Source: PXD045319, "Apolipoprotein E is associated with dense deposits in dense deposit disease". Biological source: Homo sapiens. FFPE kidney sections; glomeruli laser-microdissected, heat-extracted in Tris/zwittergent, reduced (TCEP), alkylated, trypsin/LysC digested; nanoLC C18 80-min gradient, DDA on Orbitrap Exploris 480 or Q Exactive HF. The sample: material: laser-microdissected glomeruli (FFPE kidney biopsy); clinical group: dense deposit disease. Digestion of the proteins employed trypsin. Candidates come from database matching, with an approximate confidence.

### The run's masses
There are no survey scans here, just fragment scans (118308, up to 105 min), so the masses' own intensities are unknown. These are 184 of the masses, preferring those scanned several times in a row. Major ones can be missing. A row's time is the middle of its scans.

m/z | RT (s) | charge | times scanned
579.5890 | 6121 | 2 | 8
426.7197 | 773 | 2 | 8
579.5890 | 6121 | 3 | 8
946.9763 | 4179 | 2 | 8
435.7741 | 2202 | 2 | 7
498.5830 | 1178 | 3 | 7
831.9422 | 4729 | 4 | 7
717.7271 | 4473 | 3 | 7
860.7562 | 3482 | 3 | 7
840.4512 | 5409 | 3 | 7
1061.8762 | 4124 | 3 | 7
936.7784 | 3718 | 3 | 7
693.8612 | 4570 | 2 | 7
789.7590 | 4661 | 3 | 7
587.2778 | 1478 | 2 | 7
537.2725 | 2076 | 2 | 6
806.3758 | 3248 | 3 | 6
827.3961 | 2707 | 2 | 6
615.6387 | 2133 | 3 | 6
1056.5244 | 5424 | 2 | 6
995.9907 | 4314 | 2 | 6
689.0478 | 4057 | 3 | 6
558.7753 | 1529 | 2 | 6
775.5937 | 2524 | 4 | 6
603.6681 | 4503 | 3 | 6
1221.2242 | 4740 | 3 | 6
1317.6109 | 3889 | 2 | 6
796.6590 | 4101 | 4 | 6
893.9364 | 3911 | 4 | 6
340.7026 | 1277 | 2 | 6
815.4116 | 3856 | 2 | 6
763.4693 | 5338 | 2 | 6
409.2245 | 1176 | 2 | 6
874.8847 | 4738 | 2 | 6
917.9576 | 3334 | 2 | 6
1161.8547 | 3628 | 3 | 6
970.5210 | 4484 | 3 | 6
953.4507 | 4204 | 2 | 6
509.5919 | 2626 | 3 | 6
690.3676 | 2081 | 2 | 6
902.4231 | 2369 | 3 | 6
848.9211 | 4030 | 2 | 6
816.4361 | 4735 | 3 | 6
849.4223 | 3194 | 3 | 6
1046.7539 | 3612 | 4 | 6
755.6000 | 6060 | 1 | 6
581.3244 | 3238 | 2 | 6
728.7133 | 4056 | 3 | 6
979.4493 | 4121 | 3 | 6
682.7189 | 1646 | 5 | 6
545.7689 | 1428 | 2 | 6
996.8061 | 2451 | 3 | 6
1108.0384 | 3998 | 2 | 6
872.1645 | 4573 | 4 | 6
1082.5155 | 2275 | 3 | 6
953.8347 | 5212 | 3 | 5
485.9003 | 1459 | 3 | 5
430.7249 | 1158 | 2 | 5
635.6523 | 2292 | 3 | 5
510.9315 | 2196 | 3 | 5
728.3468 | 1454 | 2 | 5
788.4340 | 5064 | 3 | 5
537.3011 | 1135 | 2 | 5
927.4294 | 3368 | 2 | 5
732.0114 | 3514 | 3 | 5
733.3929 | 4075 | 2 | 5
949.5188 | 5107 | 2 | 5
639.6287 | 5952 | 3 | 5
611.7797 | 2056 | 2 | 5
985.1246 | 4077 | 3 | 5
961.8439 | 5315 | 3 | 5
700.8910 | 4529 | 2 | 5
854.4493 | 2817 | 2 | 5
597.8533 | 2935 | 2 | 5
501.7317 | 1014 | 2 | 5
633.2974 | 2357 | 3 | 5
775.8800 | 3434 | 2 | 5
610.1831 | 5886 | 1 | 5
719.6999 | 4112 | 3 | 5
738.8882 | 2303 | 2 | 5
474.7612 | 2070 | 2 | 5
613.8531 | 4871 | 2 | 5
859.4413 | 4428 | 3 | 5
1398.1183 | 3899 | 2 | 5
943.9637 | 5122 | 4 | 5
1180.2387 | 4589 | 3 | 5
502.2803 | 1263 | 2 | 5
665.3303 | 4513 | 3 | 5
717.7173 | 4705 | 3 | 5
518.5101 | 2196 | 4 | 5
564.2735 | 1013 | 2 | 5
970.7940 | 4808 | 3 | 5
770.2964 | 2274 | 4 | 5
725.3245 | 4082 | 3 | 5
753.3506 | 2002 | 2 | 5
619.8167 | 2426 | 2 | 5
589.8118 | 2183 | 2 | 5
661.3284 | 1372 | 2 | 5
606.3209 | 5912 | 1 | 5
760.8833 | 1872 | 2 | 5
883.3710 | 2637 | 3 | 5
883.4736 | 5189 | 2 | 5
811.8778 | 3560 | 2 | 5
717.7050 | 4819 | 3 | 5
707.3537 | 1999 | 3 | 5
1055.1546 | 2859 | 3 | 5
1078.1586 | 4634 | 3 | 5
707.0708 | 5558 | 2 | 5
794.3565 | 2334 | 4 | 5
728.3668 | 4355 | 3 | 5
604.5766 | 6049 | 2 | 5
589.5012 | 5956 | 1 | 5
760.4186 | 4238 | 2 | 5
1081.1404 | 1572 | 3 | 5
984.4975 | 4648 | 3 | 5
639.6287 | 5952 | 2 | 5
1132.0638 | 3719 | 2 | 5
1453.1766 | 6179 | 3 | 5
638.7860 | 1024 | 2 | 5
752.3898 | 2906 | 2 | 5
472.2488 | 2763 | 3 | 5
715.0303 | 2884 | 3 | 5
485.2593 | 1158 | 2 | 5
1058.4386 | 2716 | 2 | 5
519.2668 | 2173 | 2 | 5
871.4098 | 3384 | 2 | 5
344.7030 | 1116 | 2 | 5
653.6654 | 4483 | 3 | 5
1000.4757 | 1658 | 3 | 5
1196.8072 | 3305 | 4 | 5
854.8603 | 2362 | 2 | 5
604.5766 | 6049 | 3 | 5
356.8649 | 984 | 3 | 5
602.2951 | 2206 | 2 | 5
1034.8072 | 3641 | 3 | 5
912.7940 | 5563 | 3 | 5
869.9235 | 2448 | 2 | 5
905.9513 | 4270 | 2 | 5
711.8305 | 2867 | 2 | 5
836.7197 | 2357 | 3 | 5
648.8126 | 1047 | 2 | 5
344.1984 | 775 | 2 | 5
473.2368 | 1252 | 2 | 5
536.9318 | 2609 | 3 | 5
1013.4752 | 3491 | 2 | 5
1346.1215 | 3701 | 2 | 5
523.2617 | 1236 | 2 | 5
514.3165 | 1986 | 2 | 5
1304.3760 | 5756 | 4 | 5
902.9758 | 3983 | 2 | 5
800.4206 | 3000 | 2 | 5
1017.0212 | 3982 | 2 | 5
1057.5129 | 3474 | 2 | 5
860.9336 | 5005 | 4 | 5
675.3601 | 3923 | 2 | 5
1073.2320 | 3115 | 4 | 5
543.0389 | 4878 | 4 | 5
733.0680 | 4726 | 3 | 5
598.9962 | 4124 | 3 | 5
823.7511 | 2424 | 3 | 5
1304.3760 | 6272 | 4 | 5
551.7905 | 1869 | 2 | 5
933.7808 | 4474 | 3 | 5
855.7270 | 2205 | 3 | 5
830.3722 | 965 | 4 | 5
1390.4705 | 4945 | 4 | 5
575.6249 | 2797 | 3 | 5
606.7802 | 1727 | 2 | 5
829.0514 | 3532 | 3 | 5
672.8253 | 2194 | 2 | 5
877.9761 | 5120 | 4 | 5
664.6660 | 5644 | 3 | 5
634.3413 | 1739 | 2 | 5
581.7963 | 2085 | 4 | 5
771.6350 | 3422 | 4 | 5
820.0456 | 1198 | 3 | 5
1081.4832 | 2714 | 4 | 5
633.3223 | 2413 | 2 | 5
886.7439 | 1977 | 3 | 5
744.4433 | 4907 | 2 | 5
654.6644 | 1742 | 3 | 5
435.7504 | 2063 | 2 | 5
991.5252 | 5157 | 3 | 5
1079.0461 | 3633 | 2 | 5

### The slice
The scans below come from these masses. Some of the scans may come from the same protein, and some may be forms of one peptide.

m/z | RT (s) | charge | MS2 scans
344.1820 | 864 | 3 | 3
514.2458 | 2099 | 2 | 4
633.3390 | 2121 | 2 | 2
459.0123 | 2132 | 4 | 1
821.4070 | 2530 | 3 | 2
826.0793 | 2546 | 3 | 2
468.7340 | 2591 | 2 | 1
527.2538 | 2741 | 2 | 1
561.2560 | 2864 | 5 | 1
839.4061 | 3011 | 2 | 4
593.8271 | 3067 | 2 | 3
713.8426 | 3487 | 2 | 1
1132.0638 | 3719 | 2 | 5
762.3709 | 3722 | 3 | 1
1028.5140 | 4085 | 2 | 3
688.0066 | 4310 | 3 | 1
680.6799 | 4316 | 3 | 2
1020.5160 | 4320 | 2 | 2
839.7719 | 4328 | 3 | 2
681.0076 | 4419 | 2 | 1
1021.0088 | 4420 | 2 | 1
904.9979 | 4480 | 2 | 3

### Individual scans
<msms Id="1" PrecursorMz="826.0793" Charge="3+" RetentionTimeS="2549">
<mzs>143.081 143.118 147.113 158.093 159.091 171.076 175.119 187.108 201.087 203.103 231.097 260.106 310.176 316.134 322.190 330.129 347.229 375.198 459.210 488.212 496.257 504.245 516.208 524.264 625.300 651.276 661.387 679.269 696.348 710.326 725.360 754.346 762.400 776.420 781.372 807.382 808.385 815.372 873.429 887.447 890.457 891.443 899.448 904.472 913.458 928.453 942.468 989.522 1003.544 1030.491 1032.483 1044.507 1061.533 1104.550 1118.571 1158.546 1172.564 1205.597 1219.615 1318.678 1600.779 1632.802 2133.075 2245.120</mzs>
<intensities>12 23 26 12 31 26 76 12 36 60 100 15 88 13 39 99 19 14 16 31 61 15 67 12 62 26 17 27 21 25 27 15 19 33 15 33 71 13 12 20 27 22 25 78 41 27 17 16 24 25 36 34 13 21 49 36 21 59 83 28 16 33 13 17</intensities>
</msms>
Identified fragments: no assignments
Candidate sequences: unidentified

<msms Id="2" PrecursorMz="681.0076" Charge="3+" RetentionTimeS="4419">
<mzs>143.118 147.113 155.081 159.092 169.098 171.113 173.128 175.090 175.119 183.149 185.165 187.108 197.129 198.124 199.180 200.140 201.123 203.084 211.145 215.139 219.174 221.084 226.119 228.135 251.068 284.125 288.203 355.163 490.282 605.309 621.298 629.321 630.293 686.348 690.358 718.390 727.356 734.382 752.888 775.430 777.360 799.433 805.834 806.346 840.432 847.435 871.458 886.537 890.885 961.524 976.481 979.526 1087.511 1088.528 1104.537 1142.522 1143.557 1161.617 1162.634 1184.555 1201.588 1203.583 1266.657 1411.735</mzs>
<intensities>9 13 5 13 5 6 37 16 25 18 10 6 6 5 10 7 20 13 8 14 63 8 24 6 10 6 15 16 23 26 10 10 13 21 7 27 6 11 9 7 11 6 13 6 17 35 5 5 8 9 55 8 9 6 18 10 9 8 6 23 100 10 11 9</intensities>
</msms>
Identified fragments: y(1) = 175.119, y(2) = 288.203, y(4) = 490.282, y(5) = 605.309, y(6) = 718.390, y(7) = 847.435, y(8) = 976.481, y(9) = 1104.537, y(10) = 1201.588, y(12) = 1411.735, b(2) = 203.084, b(7) = 630.293, b(9) = 840.432, y(9)-NH3 = 1087.511, y(10)-NH3 = 1184.555, a(2) = 175.090, int GL-CO = 143.118, int GL = 171.113, int PL-CO = 183.149, int PQ-CO = 198.124, int PL = 211.145, int PQ = 226.119, int GLG = 228.135, int GQ[Deamidated]P = 284.125, int PQE = 355.163
Candidate sequences:
1) AMAGLGQ[Deamidated]PLPQEELDAMIR (90%)
From: Calmodulin-like protein 5 (CALML5, Q9NZT1), a common contaminant

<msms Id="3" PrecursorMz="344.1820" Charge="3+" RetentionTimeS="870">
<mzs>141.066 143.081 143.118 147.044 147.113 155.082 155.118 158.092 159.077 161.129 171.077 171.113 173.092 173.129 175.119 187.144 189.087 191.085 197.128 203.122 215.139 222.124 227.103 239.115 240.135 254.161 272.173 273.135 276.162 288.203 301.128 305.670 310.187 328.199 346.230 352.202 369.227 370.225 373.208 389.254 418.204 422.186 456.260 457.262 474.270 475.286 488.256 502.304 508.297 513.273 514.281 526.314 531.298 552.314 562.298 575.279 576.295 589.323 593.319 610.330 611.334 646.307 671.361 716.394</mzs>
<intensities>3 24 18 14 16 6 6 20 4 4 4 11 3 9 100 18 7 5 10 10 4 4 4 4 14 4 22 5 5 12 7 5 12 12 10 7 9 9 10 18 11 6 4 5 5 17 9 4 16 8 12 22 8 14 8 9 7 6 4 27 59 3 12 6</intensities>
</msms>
Identified fragments: y(1) = 175.119, y(2) = 272.173, y(3) = 369.227, y(4) = 456.260, y(5) = 513.273, y(6) = 610.330, y(6)^2 = 305.670, b(5) = 575.279, y(1)-NH3 = 158.092, y(2)-H2O = 254.161, y(3)-NH3 = 352.202
Candidate sequences:
1) YEKPGSPPR (99%)
From: Fibronectin (FN1, P02751)

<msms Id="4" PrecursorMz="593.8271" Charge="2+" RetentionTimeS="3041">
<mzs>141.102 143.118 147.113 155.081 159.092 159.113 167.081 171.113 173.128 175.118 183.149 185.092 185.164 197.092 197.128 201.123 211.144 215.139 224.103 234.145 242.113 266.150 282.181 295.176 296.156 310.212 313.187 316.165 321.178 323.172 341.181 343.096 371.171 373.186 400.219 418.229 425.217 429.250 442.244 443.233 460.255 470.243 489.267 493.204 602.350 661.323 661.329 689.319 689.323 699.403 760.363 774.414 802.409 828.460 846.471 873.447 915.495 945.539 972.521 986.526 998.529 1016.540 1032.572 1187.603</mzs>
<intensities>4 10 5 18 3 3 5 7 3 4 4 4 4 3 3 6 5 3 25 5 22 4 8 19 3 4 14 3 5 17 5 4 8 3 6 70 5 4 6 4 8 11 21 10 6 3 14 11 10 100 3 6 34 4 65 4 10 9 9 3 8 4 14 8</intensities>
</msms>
Identified fragments: y(1) = 147.113, y(2) = 234.145, y(3) = 321.178, y(4) = 418.229, y(5) = 489.267, y(6) = 602.350, y(7) = 699.403, y(8) = 846.471, y(9) = 945.539, y(10) = 1032.572, b(2) = 155.081, b(3) = 242.113, b(4) = 341.181, y(4)-H2O = 400.219, y(8)-H2O = 828.460, b(3)-H2O = 224.103, b(4)-H2O = 323.172, b(5)-H2O = 470.243, a(4) = 313.187, int PS-H2O = 167.081, int PL-CO = 183.149, int PS = 185.092, int PL = 211.144, int PLA = 282.181, int FPLA = 429.250
Candidate sequences:
1) GPSVFPLAPSSK (99%)
From: Immunoglobulin gamma-1 heavy chain (P0DOX5) (or a close relative)

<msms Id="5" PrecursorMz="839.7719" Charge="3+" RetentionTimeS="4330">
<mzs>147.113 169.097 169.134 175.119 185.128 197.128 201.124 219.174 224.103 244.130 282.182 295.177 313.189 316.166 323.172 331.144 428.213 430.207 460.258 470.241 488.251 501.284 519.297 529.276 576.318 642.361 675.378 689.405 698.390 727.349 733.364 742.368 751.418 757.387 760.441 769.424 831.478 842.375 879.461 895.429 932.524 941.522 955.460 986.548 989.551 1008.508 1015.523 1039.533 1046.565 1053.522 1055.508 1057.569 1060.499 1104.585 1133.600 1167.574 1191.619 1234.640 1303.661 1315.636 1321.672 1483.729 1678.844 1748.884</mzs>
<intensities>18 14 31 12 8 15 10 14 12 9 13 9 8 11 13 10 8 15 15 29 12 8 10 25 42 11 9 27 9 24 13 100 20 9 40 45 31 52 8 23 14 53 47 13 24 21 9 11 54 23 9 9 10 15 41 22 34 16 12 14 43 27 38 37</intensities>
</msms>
Identified fragments: y(1) = 147.113, y(4) = 519.297, y(5) = 576.318, y(6) = 689.405, y(7) = 760.441, y(8) = 831.478, y(9) = 932.524, y(10) = 989.551, y(11) = 1046.565, y(12) = 1133.600, y(13) = 1234.640, y(14) = 1321.672, y(18) = 1748.884, y(21)^2 = 1015.523, b(5) = 488.251, b(7) = 698.390, b(8) = 769.424, y(4)-H2O = 501.284, y(14)-H2O = 1303.661, b(3)-H2O = 224.103, b(4)-H2O = 323.172, b(5)-H2O = 470.241, b(8)-H2O = 751.418, a(5) = 460.258, int AP = 169.097, int LA = 185.128, int SK[Formyl] = 244.130, int PLA = 282.182, int AALG = 313.189, int LGC[Carbamidomethyl] = 331.144, int PSSK[Formyl] = 428.213
Candidate sequences:
1) GPSVFPLAPSSK[Formyl]STSGGTAALGC[Carbamidomethyl]LVK (90%)
From: Immunoglobulin gamma-1 heavy chain (P0DOX5) (or a close relative)

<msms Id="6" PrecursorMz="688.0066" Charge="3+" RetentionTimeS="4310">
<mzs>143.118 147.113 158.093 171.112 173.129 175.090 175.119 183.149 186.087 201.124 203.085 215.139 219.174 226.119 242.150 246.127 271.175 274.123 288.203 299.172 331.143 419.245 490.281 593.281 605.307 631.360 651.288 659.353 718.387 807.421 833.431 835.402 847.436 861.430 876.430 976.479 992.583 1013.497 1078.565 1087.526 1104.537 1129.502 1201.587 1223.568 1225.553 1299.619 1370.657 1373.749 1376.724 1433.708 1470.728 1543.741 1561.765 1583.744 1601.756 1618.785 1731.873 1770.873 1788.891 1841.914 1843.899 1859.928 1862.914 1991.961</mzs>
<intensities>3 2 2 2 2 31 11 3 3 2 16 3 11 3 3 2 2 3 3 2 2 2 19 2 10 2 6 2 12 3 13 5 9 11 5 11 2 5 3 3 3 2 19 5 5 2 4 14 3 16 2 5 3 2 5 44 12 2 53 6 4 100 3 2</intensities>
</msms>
Identified fragments: no assignments
Candidate sequences: unidentified

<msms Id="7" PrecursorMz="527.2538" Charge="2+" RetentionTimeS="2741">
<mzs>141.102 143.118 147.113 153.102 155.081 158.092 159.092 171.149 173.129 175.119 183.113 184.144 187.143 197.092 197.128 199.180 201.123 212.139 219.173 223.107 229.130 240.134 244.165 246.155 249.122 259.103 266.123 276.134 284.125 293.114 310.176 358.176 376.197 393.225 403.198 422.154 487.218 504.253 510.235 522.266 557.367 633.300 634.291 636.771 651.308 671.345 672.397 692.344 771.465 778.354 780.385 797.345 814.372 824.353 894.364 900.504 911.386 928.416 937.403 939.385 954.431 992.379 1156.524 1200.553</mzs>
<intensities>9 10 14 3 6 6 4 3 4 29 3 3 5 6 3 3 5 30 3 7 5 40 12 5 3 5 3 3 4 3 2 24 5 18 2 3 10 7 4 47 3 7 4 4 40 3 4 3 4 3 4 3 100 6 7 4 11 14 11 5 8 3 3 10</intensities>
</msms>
Identified fragments: y(1) = 175.119, y(2) = 246.155, y(3) = 393.225, y(4) = 522.266, y(5) = 651.308, y(6) = 814.372, y(7) = 928.416, b(2) = 240.134, b(3) = 403.198, y(1)-NH3 = 158.092, y(2)-NH3 = 229.130, y(3)-NH3 = 376.197, y(4)-H2O = 504.253, y(5)-H2O = 633.300, y(6)-NH3 = 797.345, y(7)-NH3 = 911.386, b(2)-NH3 = 223.107, a(2) = 212.139, int YE = 293.114, int YEE = 422.154
Candidate sequences:
1) [Delta:H(2)C(2)]-VNYEEFAR (80%)
2) something else (20%)
From: Calmodulin-like protein 5 (CALML5, Q9NZT1), a common contaminant, if the peptide is right

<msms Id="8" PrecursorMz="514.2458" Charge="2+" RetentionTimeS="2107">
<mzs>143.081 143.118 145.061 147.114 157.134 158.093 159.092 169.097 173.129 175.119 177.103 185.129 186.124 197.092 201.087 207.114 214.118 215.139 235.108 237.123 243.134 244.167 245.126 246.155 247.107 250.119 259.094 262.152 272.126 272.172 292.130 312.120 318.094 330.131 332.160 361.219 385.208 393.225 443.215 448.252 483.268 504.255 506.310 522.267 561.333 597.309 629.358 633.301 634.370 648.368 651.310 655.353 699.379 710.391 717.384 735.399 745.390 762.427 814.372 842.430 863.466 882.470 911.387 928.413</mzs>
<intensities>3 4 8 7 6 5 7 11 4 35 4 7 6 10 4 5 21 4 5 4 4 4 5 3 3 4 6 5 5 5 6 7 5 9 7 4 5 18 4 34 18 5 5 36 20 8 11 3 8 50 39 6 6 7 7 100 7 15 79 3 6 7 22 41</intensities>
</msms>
Identified fragments: y(1) = 175.119, y(2) = 246.155, y(3) = 393.225, y(4) = 522.267, y(5) = 651.310, y(6) = 814.372, y(7) = 928.413, b(2) = 214.118, y(1)-NH3 = 158.093, y(4)-H2O = 504.255, y(5)-H2O = 633.301, y(7)-NH3 = 911.387, b(2)-NH3 = 197.092, a(2) = 186.124
Candidate sequences:
1) VNYEEFAR (99%)
From: Calmodulin-like protein 5 (CALML5, Q9NZT1), a common contaminant

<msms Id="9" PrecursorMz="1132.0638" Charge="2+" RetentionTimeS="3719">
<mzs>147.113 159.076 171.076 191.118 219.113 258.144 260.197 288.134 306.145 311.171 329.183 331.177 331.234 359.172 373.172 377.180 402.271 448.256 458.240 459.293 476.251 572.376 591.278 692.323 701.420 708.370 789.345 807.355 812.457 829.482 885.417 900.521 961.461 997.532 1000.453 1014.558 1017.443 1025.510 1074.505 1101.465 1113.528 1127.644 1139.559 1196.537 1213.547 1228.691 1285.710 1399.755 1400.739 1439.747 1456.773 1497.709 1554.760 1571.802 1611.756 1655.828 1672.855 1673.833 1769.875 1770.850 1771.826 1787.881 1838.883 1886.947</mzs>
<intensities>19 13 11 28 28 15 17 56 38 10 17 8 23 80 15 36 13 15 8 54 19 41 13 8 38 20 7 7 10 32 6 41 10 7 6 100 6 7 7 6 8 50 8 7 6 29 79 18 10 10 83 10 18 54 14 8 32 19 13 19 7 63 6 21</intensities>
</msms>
Identified fragments: y(1) = 147.113, y(2) = 260.197, y(3) = 331.234, y(4) = 402.271, y(5) = 459.293, y(6) = 572.376, y(7) = 701.420, y(8) = 829.482, y(9) = 900.521, y(10) = 1014.558, y(11) = 1127.644, y(12) = 1228.691, y(13) = 1285.710, y(14) = 1399.755, y(15) = 1456.773, y(16) = 1571.802, y(17) = 1672.855, y(18) = 1787.881, y(19) = 1886.947, b(2) = 219.113, b(3) = 306.145, b(4) = 377.180, b(5) = 476.251, b(6) = 591.278, b(7) = 692.323, b(8) = 807.355, y(8)-NH3 = 812.457, y(10)-NH3 = 997.532, y(15)-NH3 = 1439.747, y(17)-NH3 = 1655.828, y(18)-H2O = 1769.875, y(18)-NH3 = 1770.850, b(3)-H2O = 288.134, b(4)-H2O = 359.172, b(5)-H2O = 458.240, b(8)-H2O = 789.345, a(2) = 191.118, a(5) = 448.256, int SA = 159.076, int SAV = 258.144, int TIN-H2O = 311.171, int TIN = 329.183, int SAVD = 373.172
Candidate sequences:
1) AFSAVDTDGNGTINAQELGAALK (99%)
From: Calmodulin-like protein 5 (CALML5, Q9NZT1), a common contaminant

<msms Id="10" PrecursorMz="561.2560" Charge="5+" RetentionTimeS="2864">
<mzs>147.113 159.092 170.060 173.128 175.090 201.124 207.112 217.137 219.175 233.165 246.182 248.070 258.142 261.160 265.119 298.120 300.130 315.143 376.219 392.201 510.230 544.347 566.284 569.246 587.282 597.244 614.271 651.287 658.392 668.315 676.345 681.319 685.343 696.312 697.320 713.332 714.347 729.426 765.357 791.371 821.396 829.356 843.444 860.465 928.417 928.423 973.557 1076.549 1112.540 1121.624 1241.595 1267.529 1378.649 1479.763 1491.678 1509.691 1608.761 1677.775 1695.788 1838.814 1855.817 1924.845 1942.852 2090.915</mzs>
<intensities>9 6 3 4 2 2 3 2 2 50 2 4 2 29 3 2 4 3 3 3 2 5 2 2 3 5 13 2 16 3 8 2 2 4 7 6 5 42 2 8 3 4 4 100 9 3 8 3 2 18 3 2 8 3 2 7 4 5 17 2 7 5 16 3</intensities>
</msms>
Identified fragments: y(1) = 147.113, y(3) = 376.219, y(5) = 676.345, y(6) = 791.371, y(7) = 928.423, y(9) = 1112.540, y(10) = 1241.595, y(11) = 1378.649, y(12) = 1509.691, y(13) = 1608.761, y(14) = 1695.788, y(15) = 1855.817, y(15)^2 = 928.417, y(16) = 1942.852, y(17)^3 = 697.320, b(2) = 315.143, b(5) = 614.271, b(6) = 713.332, y(2)-NH3 = 258.142, y(11)-NH3^2 = 681.319, y(12)-H2O = 1491.678, y(14)-H2O = 1677.775, y(15)-NH3 = 1838.814, y(16)-H2O = 1924.845, b(2)-NH3 = 298.120, b(5)-NH3 = 597.244, b(6)-NH3 = 696.312, a(6) = 685.343, int QGN = 300.130, immonium W = 159.092
Candidate sequences:
1) WQQGNVFSC[Carbamidomethyl]SVMHEALHN[Deamidated]HYTQK (98%)
From: Immunoglobulin gamma-1 heavy chain (P0DOX5) (or a close relative)

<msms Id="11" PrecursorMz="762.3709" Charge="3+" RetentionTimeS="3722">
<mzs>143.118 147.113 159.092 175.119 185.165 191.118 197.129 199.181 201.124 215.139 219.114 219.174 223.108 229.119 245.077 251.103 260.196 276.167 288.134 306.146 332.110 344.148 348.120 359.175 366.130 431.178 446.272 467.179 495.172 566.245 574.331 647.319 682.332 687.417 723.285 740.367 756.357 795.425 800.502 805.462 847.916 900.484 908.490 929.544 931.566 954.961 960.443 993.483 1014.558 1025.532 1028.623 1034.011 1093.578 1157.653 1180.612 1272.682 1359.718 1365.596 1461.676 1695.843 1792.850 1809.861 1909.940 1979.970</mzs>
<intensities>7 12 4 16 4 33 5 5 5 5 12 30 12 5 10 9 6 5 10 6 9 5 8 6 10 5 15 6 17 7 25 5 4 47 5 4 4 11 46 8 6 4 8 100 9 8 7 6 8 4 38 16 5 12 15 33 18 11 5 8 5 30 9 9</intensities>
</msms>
Identified fragments: y(1) = 147.113, y(2) = 260.196, y(10) = 1014.558, y(17)^2 = 847.916, y(18) = 1809.861, y(19)^2 = 954.961, y(20) = 1979.970, y(21)^2 = 1034.011, b(2) = 219.114, b(3) = 306.146, y(18)-NH3 = 1792.850, b(3)-H2O = 288.134, b(4)-H2O = 359.175, a(2) = 191.118, precursor-H2O^3 = 756.357
Candidate sequences:
1) AFSAVDTDGNGTINAQELGAALK with a sodium ion in place of a proton (+21.982 Da); the site is not settled (40%)
2) something else (60%)
From: Calmodulin-like protein 5 (CALML5, Q9NZT1), a common contaminant, if the peptide is right

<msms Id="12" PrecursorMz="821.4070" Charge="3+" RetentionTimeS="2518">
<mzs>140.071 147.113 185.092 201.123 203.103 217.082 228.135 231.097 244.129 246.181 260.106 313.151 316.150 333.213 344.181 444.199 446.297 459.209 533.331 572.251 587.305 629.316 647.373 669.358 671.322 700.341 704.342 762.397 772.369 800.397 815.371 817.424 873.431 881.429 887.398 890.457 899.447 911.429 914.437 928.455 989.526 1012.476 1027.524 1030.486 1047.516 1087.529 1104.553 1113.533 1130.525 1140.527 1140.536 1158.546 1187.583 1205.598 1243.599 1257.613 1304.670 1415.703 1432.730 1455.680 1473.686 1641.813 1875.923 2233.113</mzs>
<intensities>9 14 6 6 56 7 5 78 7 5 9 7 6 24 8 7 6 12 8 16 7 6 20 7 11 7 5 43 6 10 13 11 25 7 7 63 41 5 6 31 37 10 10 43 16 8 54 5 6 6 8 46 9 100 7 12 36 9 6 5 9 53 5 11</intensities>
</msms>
Identified fragments: y(1) = 147.113, y(2) = 246.181, y(3) = 333.213, y(4) = 446.297, y(5) = 533.331, y(6) = 647.373, y(7) = 762.397, y(8) = 890.457, y(9) = 989.526, y(10) = 1104.553, y(11) = 1205.598, y(12) = 1304.670, y(13) = 1432.730, y(17) = 1875.923, b(2) = 231.097, b(3) = 344.181, b(4) = 459.209, b(5) = 587.305, b(8) = 899.447, b(9) = 1030.486, b(10) = 1158.546, b(11) = 1257.613, b(11)^2 = 629.316, b(13) = 1473.686, y(8)-NH3 = 873.431, y(10)-NH3 = 1087.529, y(11)-H2O = 1187.583, y(13)-NH3 = 1415.703, b(8)-H2O = 881.429, b(9)-H2O = 1012.476, b(10)-H2O = 1140.536, b(12)-NH3^2 = 671.322, b(13)-H2O = 1455.680, a(2) = 203.103, int PS = 185.092, int VT = 201.123, int TD = 217.082, int QV = 228.135, int DK = 244.129, int QM = 260.106, int PSQ = 313.151, int VTD = 316.150, int PSQMQ = 572.251
Candidate sequences:
1) TEIDKPSQMQVTDVQDNSISVK (99%)
From: Fibronectin (FN1, P02751)

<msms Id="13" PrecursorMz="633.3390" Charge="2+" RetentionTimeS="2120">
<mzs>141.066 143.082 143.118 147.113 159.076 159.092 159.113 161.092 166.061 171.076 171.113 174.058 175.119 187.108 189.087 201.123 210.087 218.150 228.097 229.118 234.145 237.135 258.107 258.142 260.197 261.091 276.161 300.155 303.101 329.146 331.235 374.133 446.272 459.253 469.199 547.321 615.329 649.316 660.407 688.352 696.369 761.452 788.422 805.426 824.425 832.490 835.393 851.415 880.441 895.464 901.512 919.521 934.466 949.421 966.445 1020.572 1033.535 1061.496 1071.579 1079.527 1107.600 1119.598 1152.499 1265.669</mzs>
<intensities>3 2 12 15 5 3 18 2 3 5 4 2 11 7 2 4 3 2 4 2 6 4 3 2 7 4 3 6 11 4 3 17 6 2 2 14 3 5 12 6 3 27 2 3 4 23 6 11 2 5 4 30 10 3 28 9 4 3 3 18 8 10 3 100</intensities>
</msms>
Identified fragments: y(1) = 175.119, y(4) = 446.272, y(5) = 547.321, y(6) = 660.407, y(7) = 761.452, y(8) = 832.490, y(9) = 919.521, y(10) = 1020.572, y(11) = 1107.600, b(2) = 159.076, y(9)-H2O = 901.512, b(2)-H2O = 141.066, b(3)-H2O = 228.097, b(4)-H2O = 329.146, precursor = 1265.669
Candidate sequences:
1) GTSTSATLTGLTR (99%)
From: Fibronectin (FN1, P02751)

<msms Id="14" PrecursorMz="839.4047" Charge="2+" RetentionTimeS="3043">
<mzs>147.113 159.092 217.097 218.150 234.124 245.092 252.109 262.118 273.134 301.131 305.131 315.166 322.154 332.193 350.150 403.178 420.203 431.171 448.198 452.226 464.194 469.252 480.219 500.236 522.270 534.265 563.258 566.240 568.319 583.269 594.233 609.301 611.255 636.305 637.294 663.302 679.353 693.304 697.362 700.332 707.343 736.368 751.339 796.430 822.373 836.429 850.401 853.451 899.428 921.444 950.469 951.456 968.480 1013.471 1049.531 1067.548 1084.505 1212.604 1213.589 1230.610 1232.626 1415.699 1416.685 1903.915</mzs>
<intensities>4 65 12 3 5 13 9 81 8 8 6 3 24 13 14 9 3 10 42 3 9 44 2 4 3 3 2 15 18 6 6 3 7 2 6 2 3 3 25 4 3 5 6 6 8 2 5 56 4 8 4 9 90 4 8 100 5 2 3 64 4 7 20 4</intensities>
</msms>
Identified fragments: y(1) = 147.113, y(2) = 218.150, y(3) = 332.193, y(4) = 469.252, y(5) = 568.319, y(6) = 697.362, y(7) = 796.430, y(8) = 853.451, y(9) = 968.480, y(10) = 1067.548, y(11) = 1230.610, y(12) = 1416.685, b(2) = 262.118, b(3) = 448.198, b(4) = 611.255, y(3)-NH3 = 315.166, y(4)-NH3 = 452.226, y(6)-H2O = 679.353, y(8)-NH3 = 836.429, y(9)-H2O = 950.469, y(9)-NH3 = 951.456, y(10)-H2O = 1049.531, y(11)-H2O = 1212.604, y(11)-NH3 = 1213.589, y(12)-NH3^2 = 700.332, b(2)-NH3 = 245.092, b(3)-NH3 = 431.171, b(4)-NH3 = 594.233, b(5)-NH3 = 693.304, a(2) = 234.124, a(3) = 420.203, a(4) = 583.269, int HN = 252.109, int NW-CO = 273.134, int NW = 301.131, int WY-CO = 322.154, int WY = 350.150, int NWY = 464.194, int EVHN = 480.219, int NWYV = 563.258, immonium W = 159.092
Candidate sequences:
1) FNWYVDGVEVHNAK (99%)
From: Immunoglobulin gamma-1 heavy chain (P0DOX5) (or a close relative)

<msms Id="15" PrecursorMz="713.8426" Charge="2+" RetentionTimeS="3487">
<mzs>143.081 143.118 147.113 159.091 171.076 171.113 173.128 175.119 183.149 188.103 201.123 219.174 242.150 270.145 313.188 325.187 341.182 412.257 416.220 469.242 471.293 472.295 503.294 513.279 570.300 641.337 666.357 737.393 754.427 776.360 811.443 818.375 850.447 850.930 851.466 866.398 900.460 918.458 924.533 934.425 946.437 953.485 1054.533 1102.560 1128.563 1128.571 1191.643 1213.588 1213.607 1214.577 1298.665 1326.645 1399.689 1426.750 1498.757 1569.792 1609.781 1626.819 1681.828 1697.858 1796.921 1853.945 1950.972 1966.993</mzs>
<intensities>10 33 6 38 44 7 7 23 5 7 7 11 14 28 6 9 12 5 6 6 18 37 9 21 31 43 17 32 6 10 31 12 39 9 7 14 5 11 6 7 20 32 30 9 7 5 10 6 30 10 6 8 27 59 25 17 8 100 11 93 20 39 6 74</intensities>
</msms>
Identified fragments: y(1) = 175.119, y(4) = 503.294, y(5) = 666.357, y(6) = 737.393, y(8) = 953.485, y(9) = 1054.533, immonium W = 159.091
Candidate sequences:
1) GEWTCIAYSQLR (90%)
From: Fibronectin (FN1, P02751)

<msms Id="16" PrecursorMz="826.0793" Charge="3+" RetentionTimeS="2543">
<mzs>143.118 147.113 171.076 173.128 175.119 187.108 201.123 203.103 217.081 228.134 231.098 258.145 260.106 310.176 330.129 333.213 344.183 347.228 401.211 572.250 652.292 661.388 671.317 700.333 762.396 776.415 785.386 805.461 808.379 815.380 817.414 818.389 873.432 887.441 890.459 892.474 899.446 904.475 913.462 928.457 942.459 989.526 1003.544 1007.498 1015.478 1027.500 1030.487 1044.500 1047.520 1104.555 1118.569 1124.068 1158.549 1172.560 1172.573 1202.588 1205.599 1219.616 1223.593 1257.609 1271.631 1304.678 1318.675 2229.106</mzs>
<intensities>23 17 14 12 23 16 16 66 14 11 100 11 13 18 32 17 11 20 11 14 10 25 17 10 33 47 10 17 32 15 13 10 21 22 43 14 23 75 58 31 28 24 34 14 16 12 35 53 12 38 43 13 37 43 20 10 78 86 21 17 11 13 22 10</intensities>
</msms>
Identified fragments: y(3) = 347.228, y(6) = 661.388, y(7) = 776.415, y(8) = 904.475, y(9) = 1003.544, y(10) = 1118.569, y(11) = 1219.616, y(12) = 1318.675, b(2) = 231.098, b(3) = 344.183, b(8) = 899.446, b(9) = 1030.487, b(10) = 1158.549, b(11) = 1257.609, y(1)-H2O = 143.118, y(8)-NH3 = 887.441, y(11)-NH3 = 1202.588, y(20)-NH3 = 2229.106, b(12)-NH3^2 = 671.317, a(2) = 203.103, int VT-CO = 173.128, int SV = 187.108, int VT = 201.123, int TD = 217.081, int QV = 228.134, int QM = 260.106, int PSQMQ = 572.250
Candidate sequences:
1) TEIDKPSQMQVTDVQDNSISVK[Methyl] (35%)
2) TEIDK[Methyl]PSQMQVTDVQDNSISVK (5%)
3) something else (60%)
The site of the modification is ambiguous.
From: Fibronectin (FN1, P02751), if the peptide is right

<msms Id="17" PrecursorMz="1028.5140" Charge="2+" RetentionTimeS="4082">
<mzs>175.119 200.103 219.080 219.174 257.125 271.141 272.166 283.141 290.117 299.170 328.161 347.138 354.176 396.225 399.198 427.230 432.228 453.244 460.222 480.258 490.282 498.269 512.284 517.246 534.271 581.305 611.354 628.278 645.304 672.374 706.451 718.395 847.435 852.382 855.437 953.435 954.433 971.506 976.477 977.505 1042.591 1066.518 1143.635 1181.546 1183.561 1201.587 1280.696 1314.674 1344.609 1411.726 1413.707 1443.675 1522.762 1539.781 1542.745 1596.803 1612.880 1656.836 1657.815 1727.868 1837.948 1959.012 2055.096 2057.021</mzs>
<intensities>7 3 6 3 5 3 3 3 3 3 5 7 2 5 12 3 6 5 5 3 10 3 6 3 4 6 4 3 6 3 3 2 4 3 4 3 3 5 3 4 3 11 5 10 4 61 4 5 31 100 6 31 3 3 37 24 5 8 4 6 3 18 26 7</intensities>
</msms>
Compared with scan 2, the neutral mass is about 15.01 Da heavier. Recurring here: scan 2's y(1), y(4), y(6), y(7), y(8), y(10) and y(12). Shifted by that mass: scan 2's b(7) to 645.304, b(9) to 855.437.
Identified fragments: y(1) = 175.119, y(4) = 490.282, y(6) = 718.395, y(7) = 847.435, y(8) = 976.477, y(10) = 1201.587, y(11) = 1314.674, y(12) = 1411.726, y(13) = 1539.781, y(14) = 1596.803, y(17) = 1837.948, b(2) = 219.080, b(3) = 290.117, b(4) = 347.138, b(5) = 460.222, b(6) = 517.246, b(7) = 645.304, b(9) = 855.437, y(13)-NH3 = 1522.762, b(4)-CH4SO = 283.141, b(5)-CH4SO = 396.225, b(6)-CH4SO = 453.244, b(7)-CH4SO = 581.305, b(7)-NH3 = 628.278, a(5) = 432.228, int LGQ = 299.170
Candidate sequences:
1) AM[Oxidation]AGLGQPLPQEELDAMIR (99%)
From: Calmodulin-like protein 5 (CALML5, Q9NZT1), a common contaminant

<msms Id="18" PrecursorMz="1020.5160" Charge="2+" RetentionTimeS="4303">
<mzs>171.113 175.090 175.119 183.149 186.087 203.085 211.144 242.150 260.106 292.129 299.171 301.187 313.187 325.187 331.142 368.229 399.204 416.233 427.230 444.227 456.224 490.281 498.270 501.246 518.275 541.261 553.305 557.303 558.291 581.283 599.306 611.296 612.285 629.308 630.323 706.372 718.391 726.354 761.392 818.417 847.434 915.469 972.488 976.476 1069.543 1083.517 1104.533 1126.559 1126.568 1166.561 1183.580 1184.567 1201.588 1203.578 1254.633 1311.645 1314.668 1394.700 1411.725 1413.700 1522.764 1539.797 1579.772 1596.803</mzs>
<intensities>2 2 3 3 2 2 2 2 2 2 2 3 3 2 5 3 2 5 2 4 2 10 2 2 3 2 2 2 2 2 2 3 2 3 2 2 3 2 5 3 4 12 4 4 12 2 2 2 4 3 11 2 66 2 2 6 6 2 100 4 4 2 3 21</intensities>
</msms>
Relative to scan 2, this peptide measures about 0.98 Da lighter. Shared peaks include that scan's y(1), y(4), y(6), y(7), y(8), y(9), y(10) and y(12). Moved by the same mass: scan 2's b(7) to 629.308.
Identified fragments: y(1) = 175.119, y(4) = 490.281, y(6) = 718.391, y(7) = 847.434, y(8) = 976.476, y(9) = 1104.533, y(10) = 1201.588, y(11) = 1314.668, y(12) = 1411.725, y(12)^2 = 706.372, y(14) = 1596.803, b(2) = 203.085, b(4) = 331.142, b(5) = 444.227, b(6) = 501.246, b(7) = 629.308, b(8) = 726.354, y(10)-H2O = 1183.580, y(10)-NH3 = 1184.567, y(12)-NH3 = 1394.700, y(13)-NH3 = 1522.764, y(13)-H2O^2 = 761.392, y(14)-NH3 = 1579.772, b(7)-H2O = 611.296, b(7)-NH3 = 612.285, a(2) = 175.090, a(5) = 416.233, int GL = 171.113, int PL-CO = 183.149, int GQ = 186.087, int PL = 211.144, int AGL = 242.150, int MAG = 260.106, int LGQ = 299.171
Candidate sequences:
1) AMAGLGQPLPQEELDAMIR (99%)
From: Calmodulin-like protein 5 (CALML5, Q9NZT1), a common contaminant
Probably co-isolated: ELEQVC[Carbamidomethyl]NPIISGLYQGAGGPGPGGFGAQGPK, 3+, precursor 1019.17. Ions: y(3) = 301.187, y(6) = 557.303, b(5) = 599.306, y(9) = 818.417, y(10) = 915.469, y(11) = 972.488, y(12) = 1069.543, b(9) = 1083.517, y(13) = 1126.559, y(16) = 1311.645

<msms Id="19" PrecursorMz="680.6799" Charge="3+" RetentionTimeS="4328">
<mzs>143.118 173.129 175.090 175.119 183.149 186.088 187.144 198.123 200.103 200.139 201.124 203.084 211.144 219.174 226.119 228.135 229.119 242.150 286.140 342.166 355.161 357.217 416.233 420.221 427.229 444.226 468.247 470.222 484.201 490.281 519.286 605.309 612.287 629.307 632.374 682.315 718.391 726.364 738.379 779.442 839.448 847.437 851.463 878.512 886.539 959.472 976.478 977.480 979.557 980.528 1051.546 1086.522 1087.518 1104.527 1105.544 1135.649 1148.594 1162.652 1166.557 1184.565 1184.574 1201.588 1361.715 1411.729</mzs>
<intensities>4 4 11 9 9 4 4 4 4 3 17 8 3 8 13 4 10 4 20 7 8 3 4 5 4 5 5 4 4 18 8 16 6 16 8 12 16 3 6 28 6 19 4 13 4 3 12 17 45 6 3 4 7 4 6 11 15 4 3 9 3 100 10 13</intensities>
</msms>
Same neutral mass as scan 18, at another charge and at about the same time. The peaks in common include that scan's y(1), y(4), y(6), y(7), y(8), y(9), y(10) and y(12).
Identified fragments: y(1) = 175.119, y(4) = 490.281, y(5) = 605.309, y(6) = 718.391, y(7) = 847.437, y(8) = 976.478, y(9) = 1104.527, y(10) = 1201.588, y(12) = 1411.729, b(2) = 203.084, b(5) = 444.226, b(7) = 629.307, b(8) = 726.364, b(9) = 839.448, y(9)-H2O = 1086.522, y(9)-NH3 = 1087.518, y(10)-NH3 = 1184.565, b(7)-NH3 = 612.287, a(2) = 175.090, a(5) = 416.233, int PL-CO = 183.149, int GQ = 186.088, int QP-CO = 198.123, int LD-CO = 201.124, int PL = 211.144, int QP = 226.119, int GLG = 228.135, int LD = 229.119, int AGL = 242.150, int PQE = 355.161, int LPQE = 468.247, int PQEE = 484.201
Candidate sequences:
1) AMAGLGQPLPQEELDAMIR (99%)
From: Calmodulin-like protein 5 (CALML5, Q9NZT1), a common contaminant

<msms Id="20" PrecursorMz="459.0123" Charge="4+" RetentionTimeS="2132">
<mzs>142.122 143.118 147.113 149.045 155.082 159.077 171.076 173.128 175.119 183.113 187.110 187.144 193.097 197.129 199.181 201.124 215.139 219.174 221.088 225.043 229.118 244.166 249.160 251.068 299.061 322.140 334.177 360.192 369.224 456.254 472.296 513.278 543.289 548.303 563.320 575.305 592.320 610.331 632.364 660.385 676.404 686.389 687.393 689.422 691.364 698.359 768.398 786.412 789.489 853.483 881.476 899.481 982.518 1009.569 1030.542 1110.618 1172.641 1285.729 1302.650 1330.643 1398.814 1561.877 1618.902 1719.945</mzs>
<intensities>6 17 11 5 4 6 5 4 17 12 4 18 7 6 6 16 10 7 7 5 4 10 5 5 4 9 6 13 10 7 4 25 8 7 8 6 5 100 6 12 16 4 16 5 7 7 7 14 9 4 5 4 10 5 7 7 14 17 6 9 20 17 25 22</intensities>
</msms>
Compared with scan 3, this peptide measures about 802.50 Da heavier. Recurring here: scan 3's y(1), y(3), y(4), y(5) and y(6).
Identified fragments: y(1) = 175.119, y(3) = 369.224, y(4) = 456.254, y(5) = 513.278, y(6) = 610.331, y(8) = 881.476, y(10) = 1172.641, y(11) = 1285.729, y(12) = 1398.814, y(14) = 1618.902, y(15) = 1719.945, b(2) = 215.139, b(5) = 548.303, b(7) = 789.489, b(14) = 1561.877, y(6)-H2O = 592.320, b(2)-H2O = 197.129, a(2) = 187.144, a(3) = 244.166, int PG = 155.082, int TG = 159.077, int TGY = 322.140, int GYI = 334.177, int KYEK[Methyl] = 563.320
Candidate sequences:
1) ITGYIIKYEK[Methyl]PGSPPR (55%)
2) ITGYIIK[Methyl]YEKPGSPPR (25%)
3) ITGYIIKYE[Methyl]KPGSPPR (5%)
The site of the modification is ambiguous.
From: Fibronectin (FN1, P02751)

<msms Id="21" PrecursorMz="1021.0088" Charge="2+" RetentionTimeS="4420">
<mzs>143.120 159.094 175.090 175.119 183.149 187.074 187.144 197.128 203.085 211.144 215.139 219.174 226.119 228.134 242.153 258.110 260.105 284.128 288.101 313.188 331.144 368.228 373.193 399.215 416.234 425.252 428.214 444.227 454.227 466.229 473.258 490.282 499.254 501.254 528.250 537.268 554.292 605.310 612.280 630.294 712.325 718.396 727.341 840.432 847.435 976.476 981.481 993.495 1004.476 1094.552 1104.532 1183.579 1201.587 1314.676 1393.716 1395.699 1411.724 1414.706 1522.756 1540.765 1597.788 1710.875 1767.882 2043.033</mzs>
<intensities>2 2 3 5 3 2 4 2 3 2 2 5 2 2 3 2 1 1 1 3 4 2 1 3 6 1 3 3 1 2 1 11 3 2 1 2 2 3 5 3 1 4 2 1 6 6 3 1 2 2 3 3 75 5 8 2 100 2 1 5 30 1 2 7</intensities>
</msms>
Same neutral mass as scan 2, at another charge and at about the same time. Recurring here: scan 2's y(4), y(5), y(6), y(7), y(8), y(9), y(10) and y(12).
Identified fragments: y(1) = 175.119, y(4) = 490.282, y(5) = 605.310, y(6) = 718.396, y(7) = 847.435, y(8) = 976.476, y(9) = 1104.532, y(10) = 1201.587, y(11) = 1314.676, y(12) = 1411.724, y(13) = 1540.765, y(14) = 1597.788, y(15) = 1710.875, y(16) = 1767.882, b(2) = 203.085, b(4) = 331.144, b(5) = 444.227, b(6) = 501.254, b(7) = 630.294, b(8) = 727.341, b(9) = 840.432, y(4)-NH3 = 473.258, y(10)-H2O = 1183.579, y(12)-H2O = 1393.716, y(13)-H2O = 1522.756, b(7)-H2O = 612.280, a(2) = 175.090, a(5) = 416.234, int PL-CO = 183.149, int PL = 211.144, int PQ = 226.119, int GLG = 228.134, int QE = 258.110, int MAG = 260.105, int MAGL = 373.193
Candidate sequences:
1) AMAGLGQ[Deamidated]PLPQEELDAMIR (99%)
From: Calmodulin-like protein 5 (CALML5, Q9NZT1), a common contaminant

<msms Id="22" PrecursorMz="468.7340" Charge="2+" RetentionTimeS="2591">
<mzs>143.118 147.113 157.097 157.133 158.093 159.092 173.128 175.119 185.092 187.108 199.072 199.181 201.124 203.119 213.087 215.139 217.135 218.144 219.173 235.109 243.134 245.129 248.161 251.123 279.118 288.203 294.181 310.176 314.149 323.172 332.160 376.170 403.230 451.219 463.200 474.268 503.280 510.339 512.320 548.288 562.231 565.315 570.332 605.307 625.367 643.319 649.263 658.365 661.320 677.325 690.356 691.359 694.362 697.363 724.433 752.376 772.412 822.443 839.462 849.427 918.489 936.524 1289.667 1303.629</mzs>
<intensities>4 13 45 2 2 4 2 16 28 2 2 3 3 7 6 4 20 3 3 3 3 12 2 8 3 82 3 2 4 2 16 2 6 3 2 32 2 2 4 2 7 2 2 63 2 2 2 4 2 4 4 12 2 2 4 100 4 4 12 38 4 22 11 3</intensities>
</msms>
Identified fragments: y(1) = 175.119, y(2) = 288.203, y(4) = 548.288, y(5) = 605.307, b(2) = 245.129, b(3) = 332.160, b(6) = 649.263, y(1)-NH3 = 158.093, b(3)-H2O = 314.149, a(2) = 217.135
Candidate sequences:
1) FPSGMEIR (95%)
From: Pogo transposable element with KRAB domain (POGK, Q9P215)

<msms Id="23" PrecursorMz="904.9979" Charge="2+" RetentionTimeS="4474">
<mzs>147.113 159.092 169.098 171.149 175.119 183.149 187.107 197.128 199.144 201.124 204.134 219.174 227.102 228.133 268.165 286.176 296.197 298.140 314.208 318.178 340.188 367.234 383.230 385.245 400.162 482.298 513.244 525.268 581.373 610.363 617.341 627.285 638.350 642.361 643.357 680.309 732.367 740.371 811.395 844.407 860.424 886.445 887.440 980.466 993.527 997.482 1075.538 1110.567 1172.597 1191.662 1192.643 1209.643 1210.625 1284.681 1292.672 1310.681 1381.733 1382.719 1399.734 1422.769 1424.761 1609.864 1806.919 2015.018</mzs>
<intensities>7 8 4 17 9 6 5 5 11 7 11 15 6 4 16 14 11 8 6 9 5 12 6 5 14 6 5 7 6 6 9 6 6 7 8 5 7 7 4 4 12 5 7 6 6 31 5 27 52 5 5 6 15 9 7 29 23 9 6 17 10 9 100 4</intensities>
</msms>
Identified fragments: y(1) = 147.113, y(2) = 204.134, y(3) = 318.178, y(5) = 617.341, y(6) = 732.367, y(7) = 860.424, y(8) = 997.482, y(9) = 1110.567, y(10) = 1209.643, y(11) = 1310.681, y(14) = 1609.864, b(2) = 199.144, b(3) = 286.176, b(4) = 385.245, b(11) = 1191.662, y(2)-NH3 = 187.107, y(8)-NH3 = 980.466, y(11)-H2O = 1292.672, b(3)-H2O = 268.165, b(4)-H2O = 367.234, a(2) = 171.149, int VLT-H2O = 296.197, int VLT = 314.208, immonium W = 159.092
Candidate sequences:
1) VVSVLTVLHQDWLNGK at M+1 (55%)
2) something else (45%)
From: Immunoglobulin gamma-1 heavy chain (P0DOX5) (or a close relative), if the peptide is right

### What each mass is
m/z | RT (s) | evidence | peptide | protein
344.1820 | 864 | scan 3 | YEKPGSPPR | FN1
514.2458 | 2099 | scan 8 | VNYEEFAR | CALML5, a contaminant
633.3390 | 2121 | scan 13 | GTSTSATLTGLTR | FN1
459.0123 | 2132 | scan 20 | ITGYIIKYEK[Methyl]PGSPPR (site uncertain) | FN1
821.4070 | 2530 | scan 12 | TEIDKPSQMQVTDVQDNSISVK | FN1
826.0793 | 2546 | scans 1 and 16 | TEIDKPSQMQVTDVQDNSISVK[Methyl] (only a guess) | FN1, if the peptide is right
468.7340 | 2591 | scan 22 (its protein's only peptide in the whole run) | FPSGMEIR | POGK (rests on one peptide)
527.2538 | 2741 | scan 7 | [Delta:H(2)C(2)]-VNYEEFAR (uncertain) | CALML5, a contaminant, if the peptide is right
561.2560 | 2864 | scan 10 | WQQGNVFSC[Carbamidomethyl]SVMHEALHN[Deamidated]HYTQK | Immunoglobulin gamma-1 heavy chain (P0DOX5) (or a close relative)
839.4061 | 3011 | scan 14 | FNWYVDGVEVHNAK | Immunoglobulin gamma-1 heavy chain (P0DOX5) (or a close relative)
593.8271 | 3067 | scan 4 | GPSVFPLAPSSK | Immunoglobulin gamma-1 heavy chain (P0DOX5) (or a close relative)
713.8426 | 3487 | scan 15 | GEWTCIAYSQLR | FN1
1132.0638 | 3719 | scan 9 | AFSAVDTDGNGTINAQELGAALK | CALML5, a contaminant
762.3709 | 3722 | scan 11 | AFSAVDTDGNGTINAQELGAALK with a sodium ion in place of a proton (+21.982 Da) (unlocalised) (only a guess) | CALML5, a contaminant, if the peptide is right
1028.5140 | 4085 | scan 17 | AM[Oxidation]AGLGQPLPQEELDAMIR | CALML5, a contaminant
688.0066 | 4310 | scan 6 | no label | -
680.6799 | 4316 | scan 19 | AMAGLGQPLPQEELDAMIR | CALML5, a contaminant
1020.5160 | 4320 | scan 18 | AMAGLGQPLPQEELDAMIR | CALML5, a contaminant
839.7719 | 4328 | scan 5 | GPSVFPLAPSSK[Formyl]STSGGTAALGC[Carbamidomethyl]LVK | Immunoglobulin gamma-1 heavy chain (P0DOX5) (or a close relative)
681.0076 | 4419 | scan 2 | AMAGLGQ[Deamidated]PLPQEELDAMIR | CALML5, a contaminant
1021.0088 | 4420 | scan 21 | AMAGLGQ[Deamidated]PLPQEELDAMIR | CALML5, a contaminant
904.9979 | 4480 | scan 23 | VVSVLTVLHQDWLNGK at M+1 (uncertain) | Immunoglobulin gamma-1 heavy chain (P0DOX5) (or a close relative), if the peptide is right

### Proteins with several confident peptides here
- Scans 2, 8, 9, 17, 18, 19 and 21: 3 peptides of Calmodulin-like protein 5 (CALML5, Q9NZT1), a common contaminant. These scans cover residues 16-38, 106-124 and 134-141 of its 146 residues. Scans 7 and 11 may belong here too.
- Scans 3, 12, 13, 15 and 20: 5 peptides of Fibronectin (FN1, P02751). These scans cover residues 504-515, 1631-1652, 2021-2036 and 2243-2255 of its 2477 residues. Scan 16 may belong here too.
- Scans 4, 5, 10 and 14: 4 peptides of Immunoglobulin gamma-1 heavy chain (P0DOX5). These scans cover residues 124-149, 277-290 and 419-441 of its 449 residues. Each could also come from a close relative. Scan 23 may belong here too.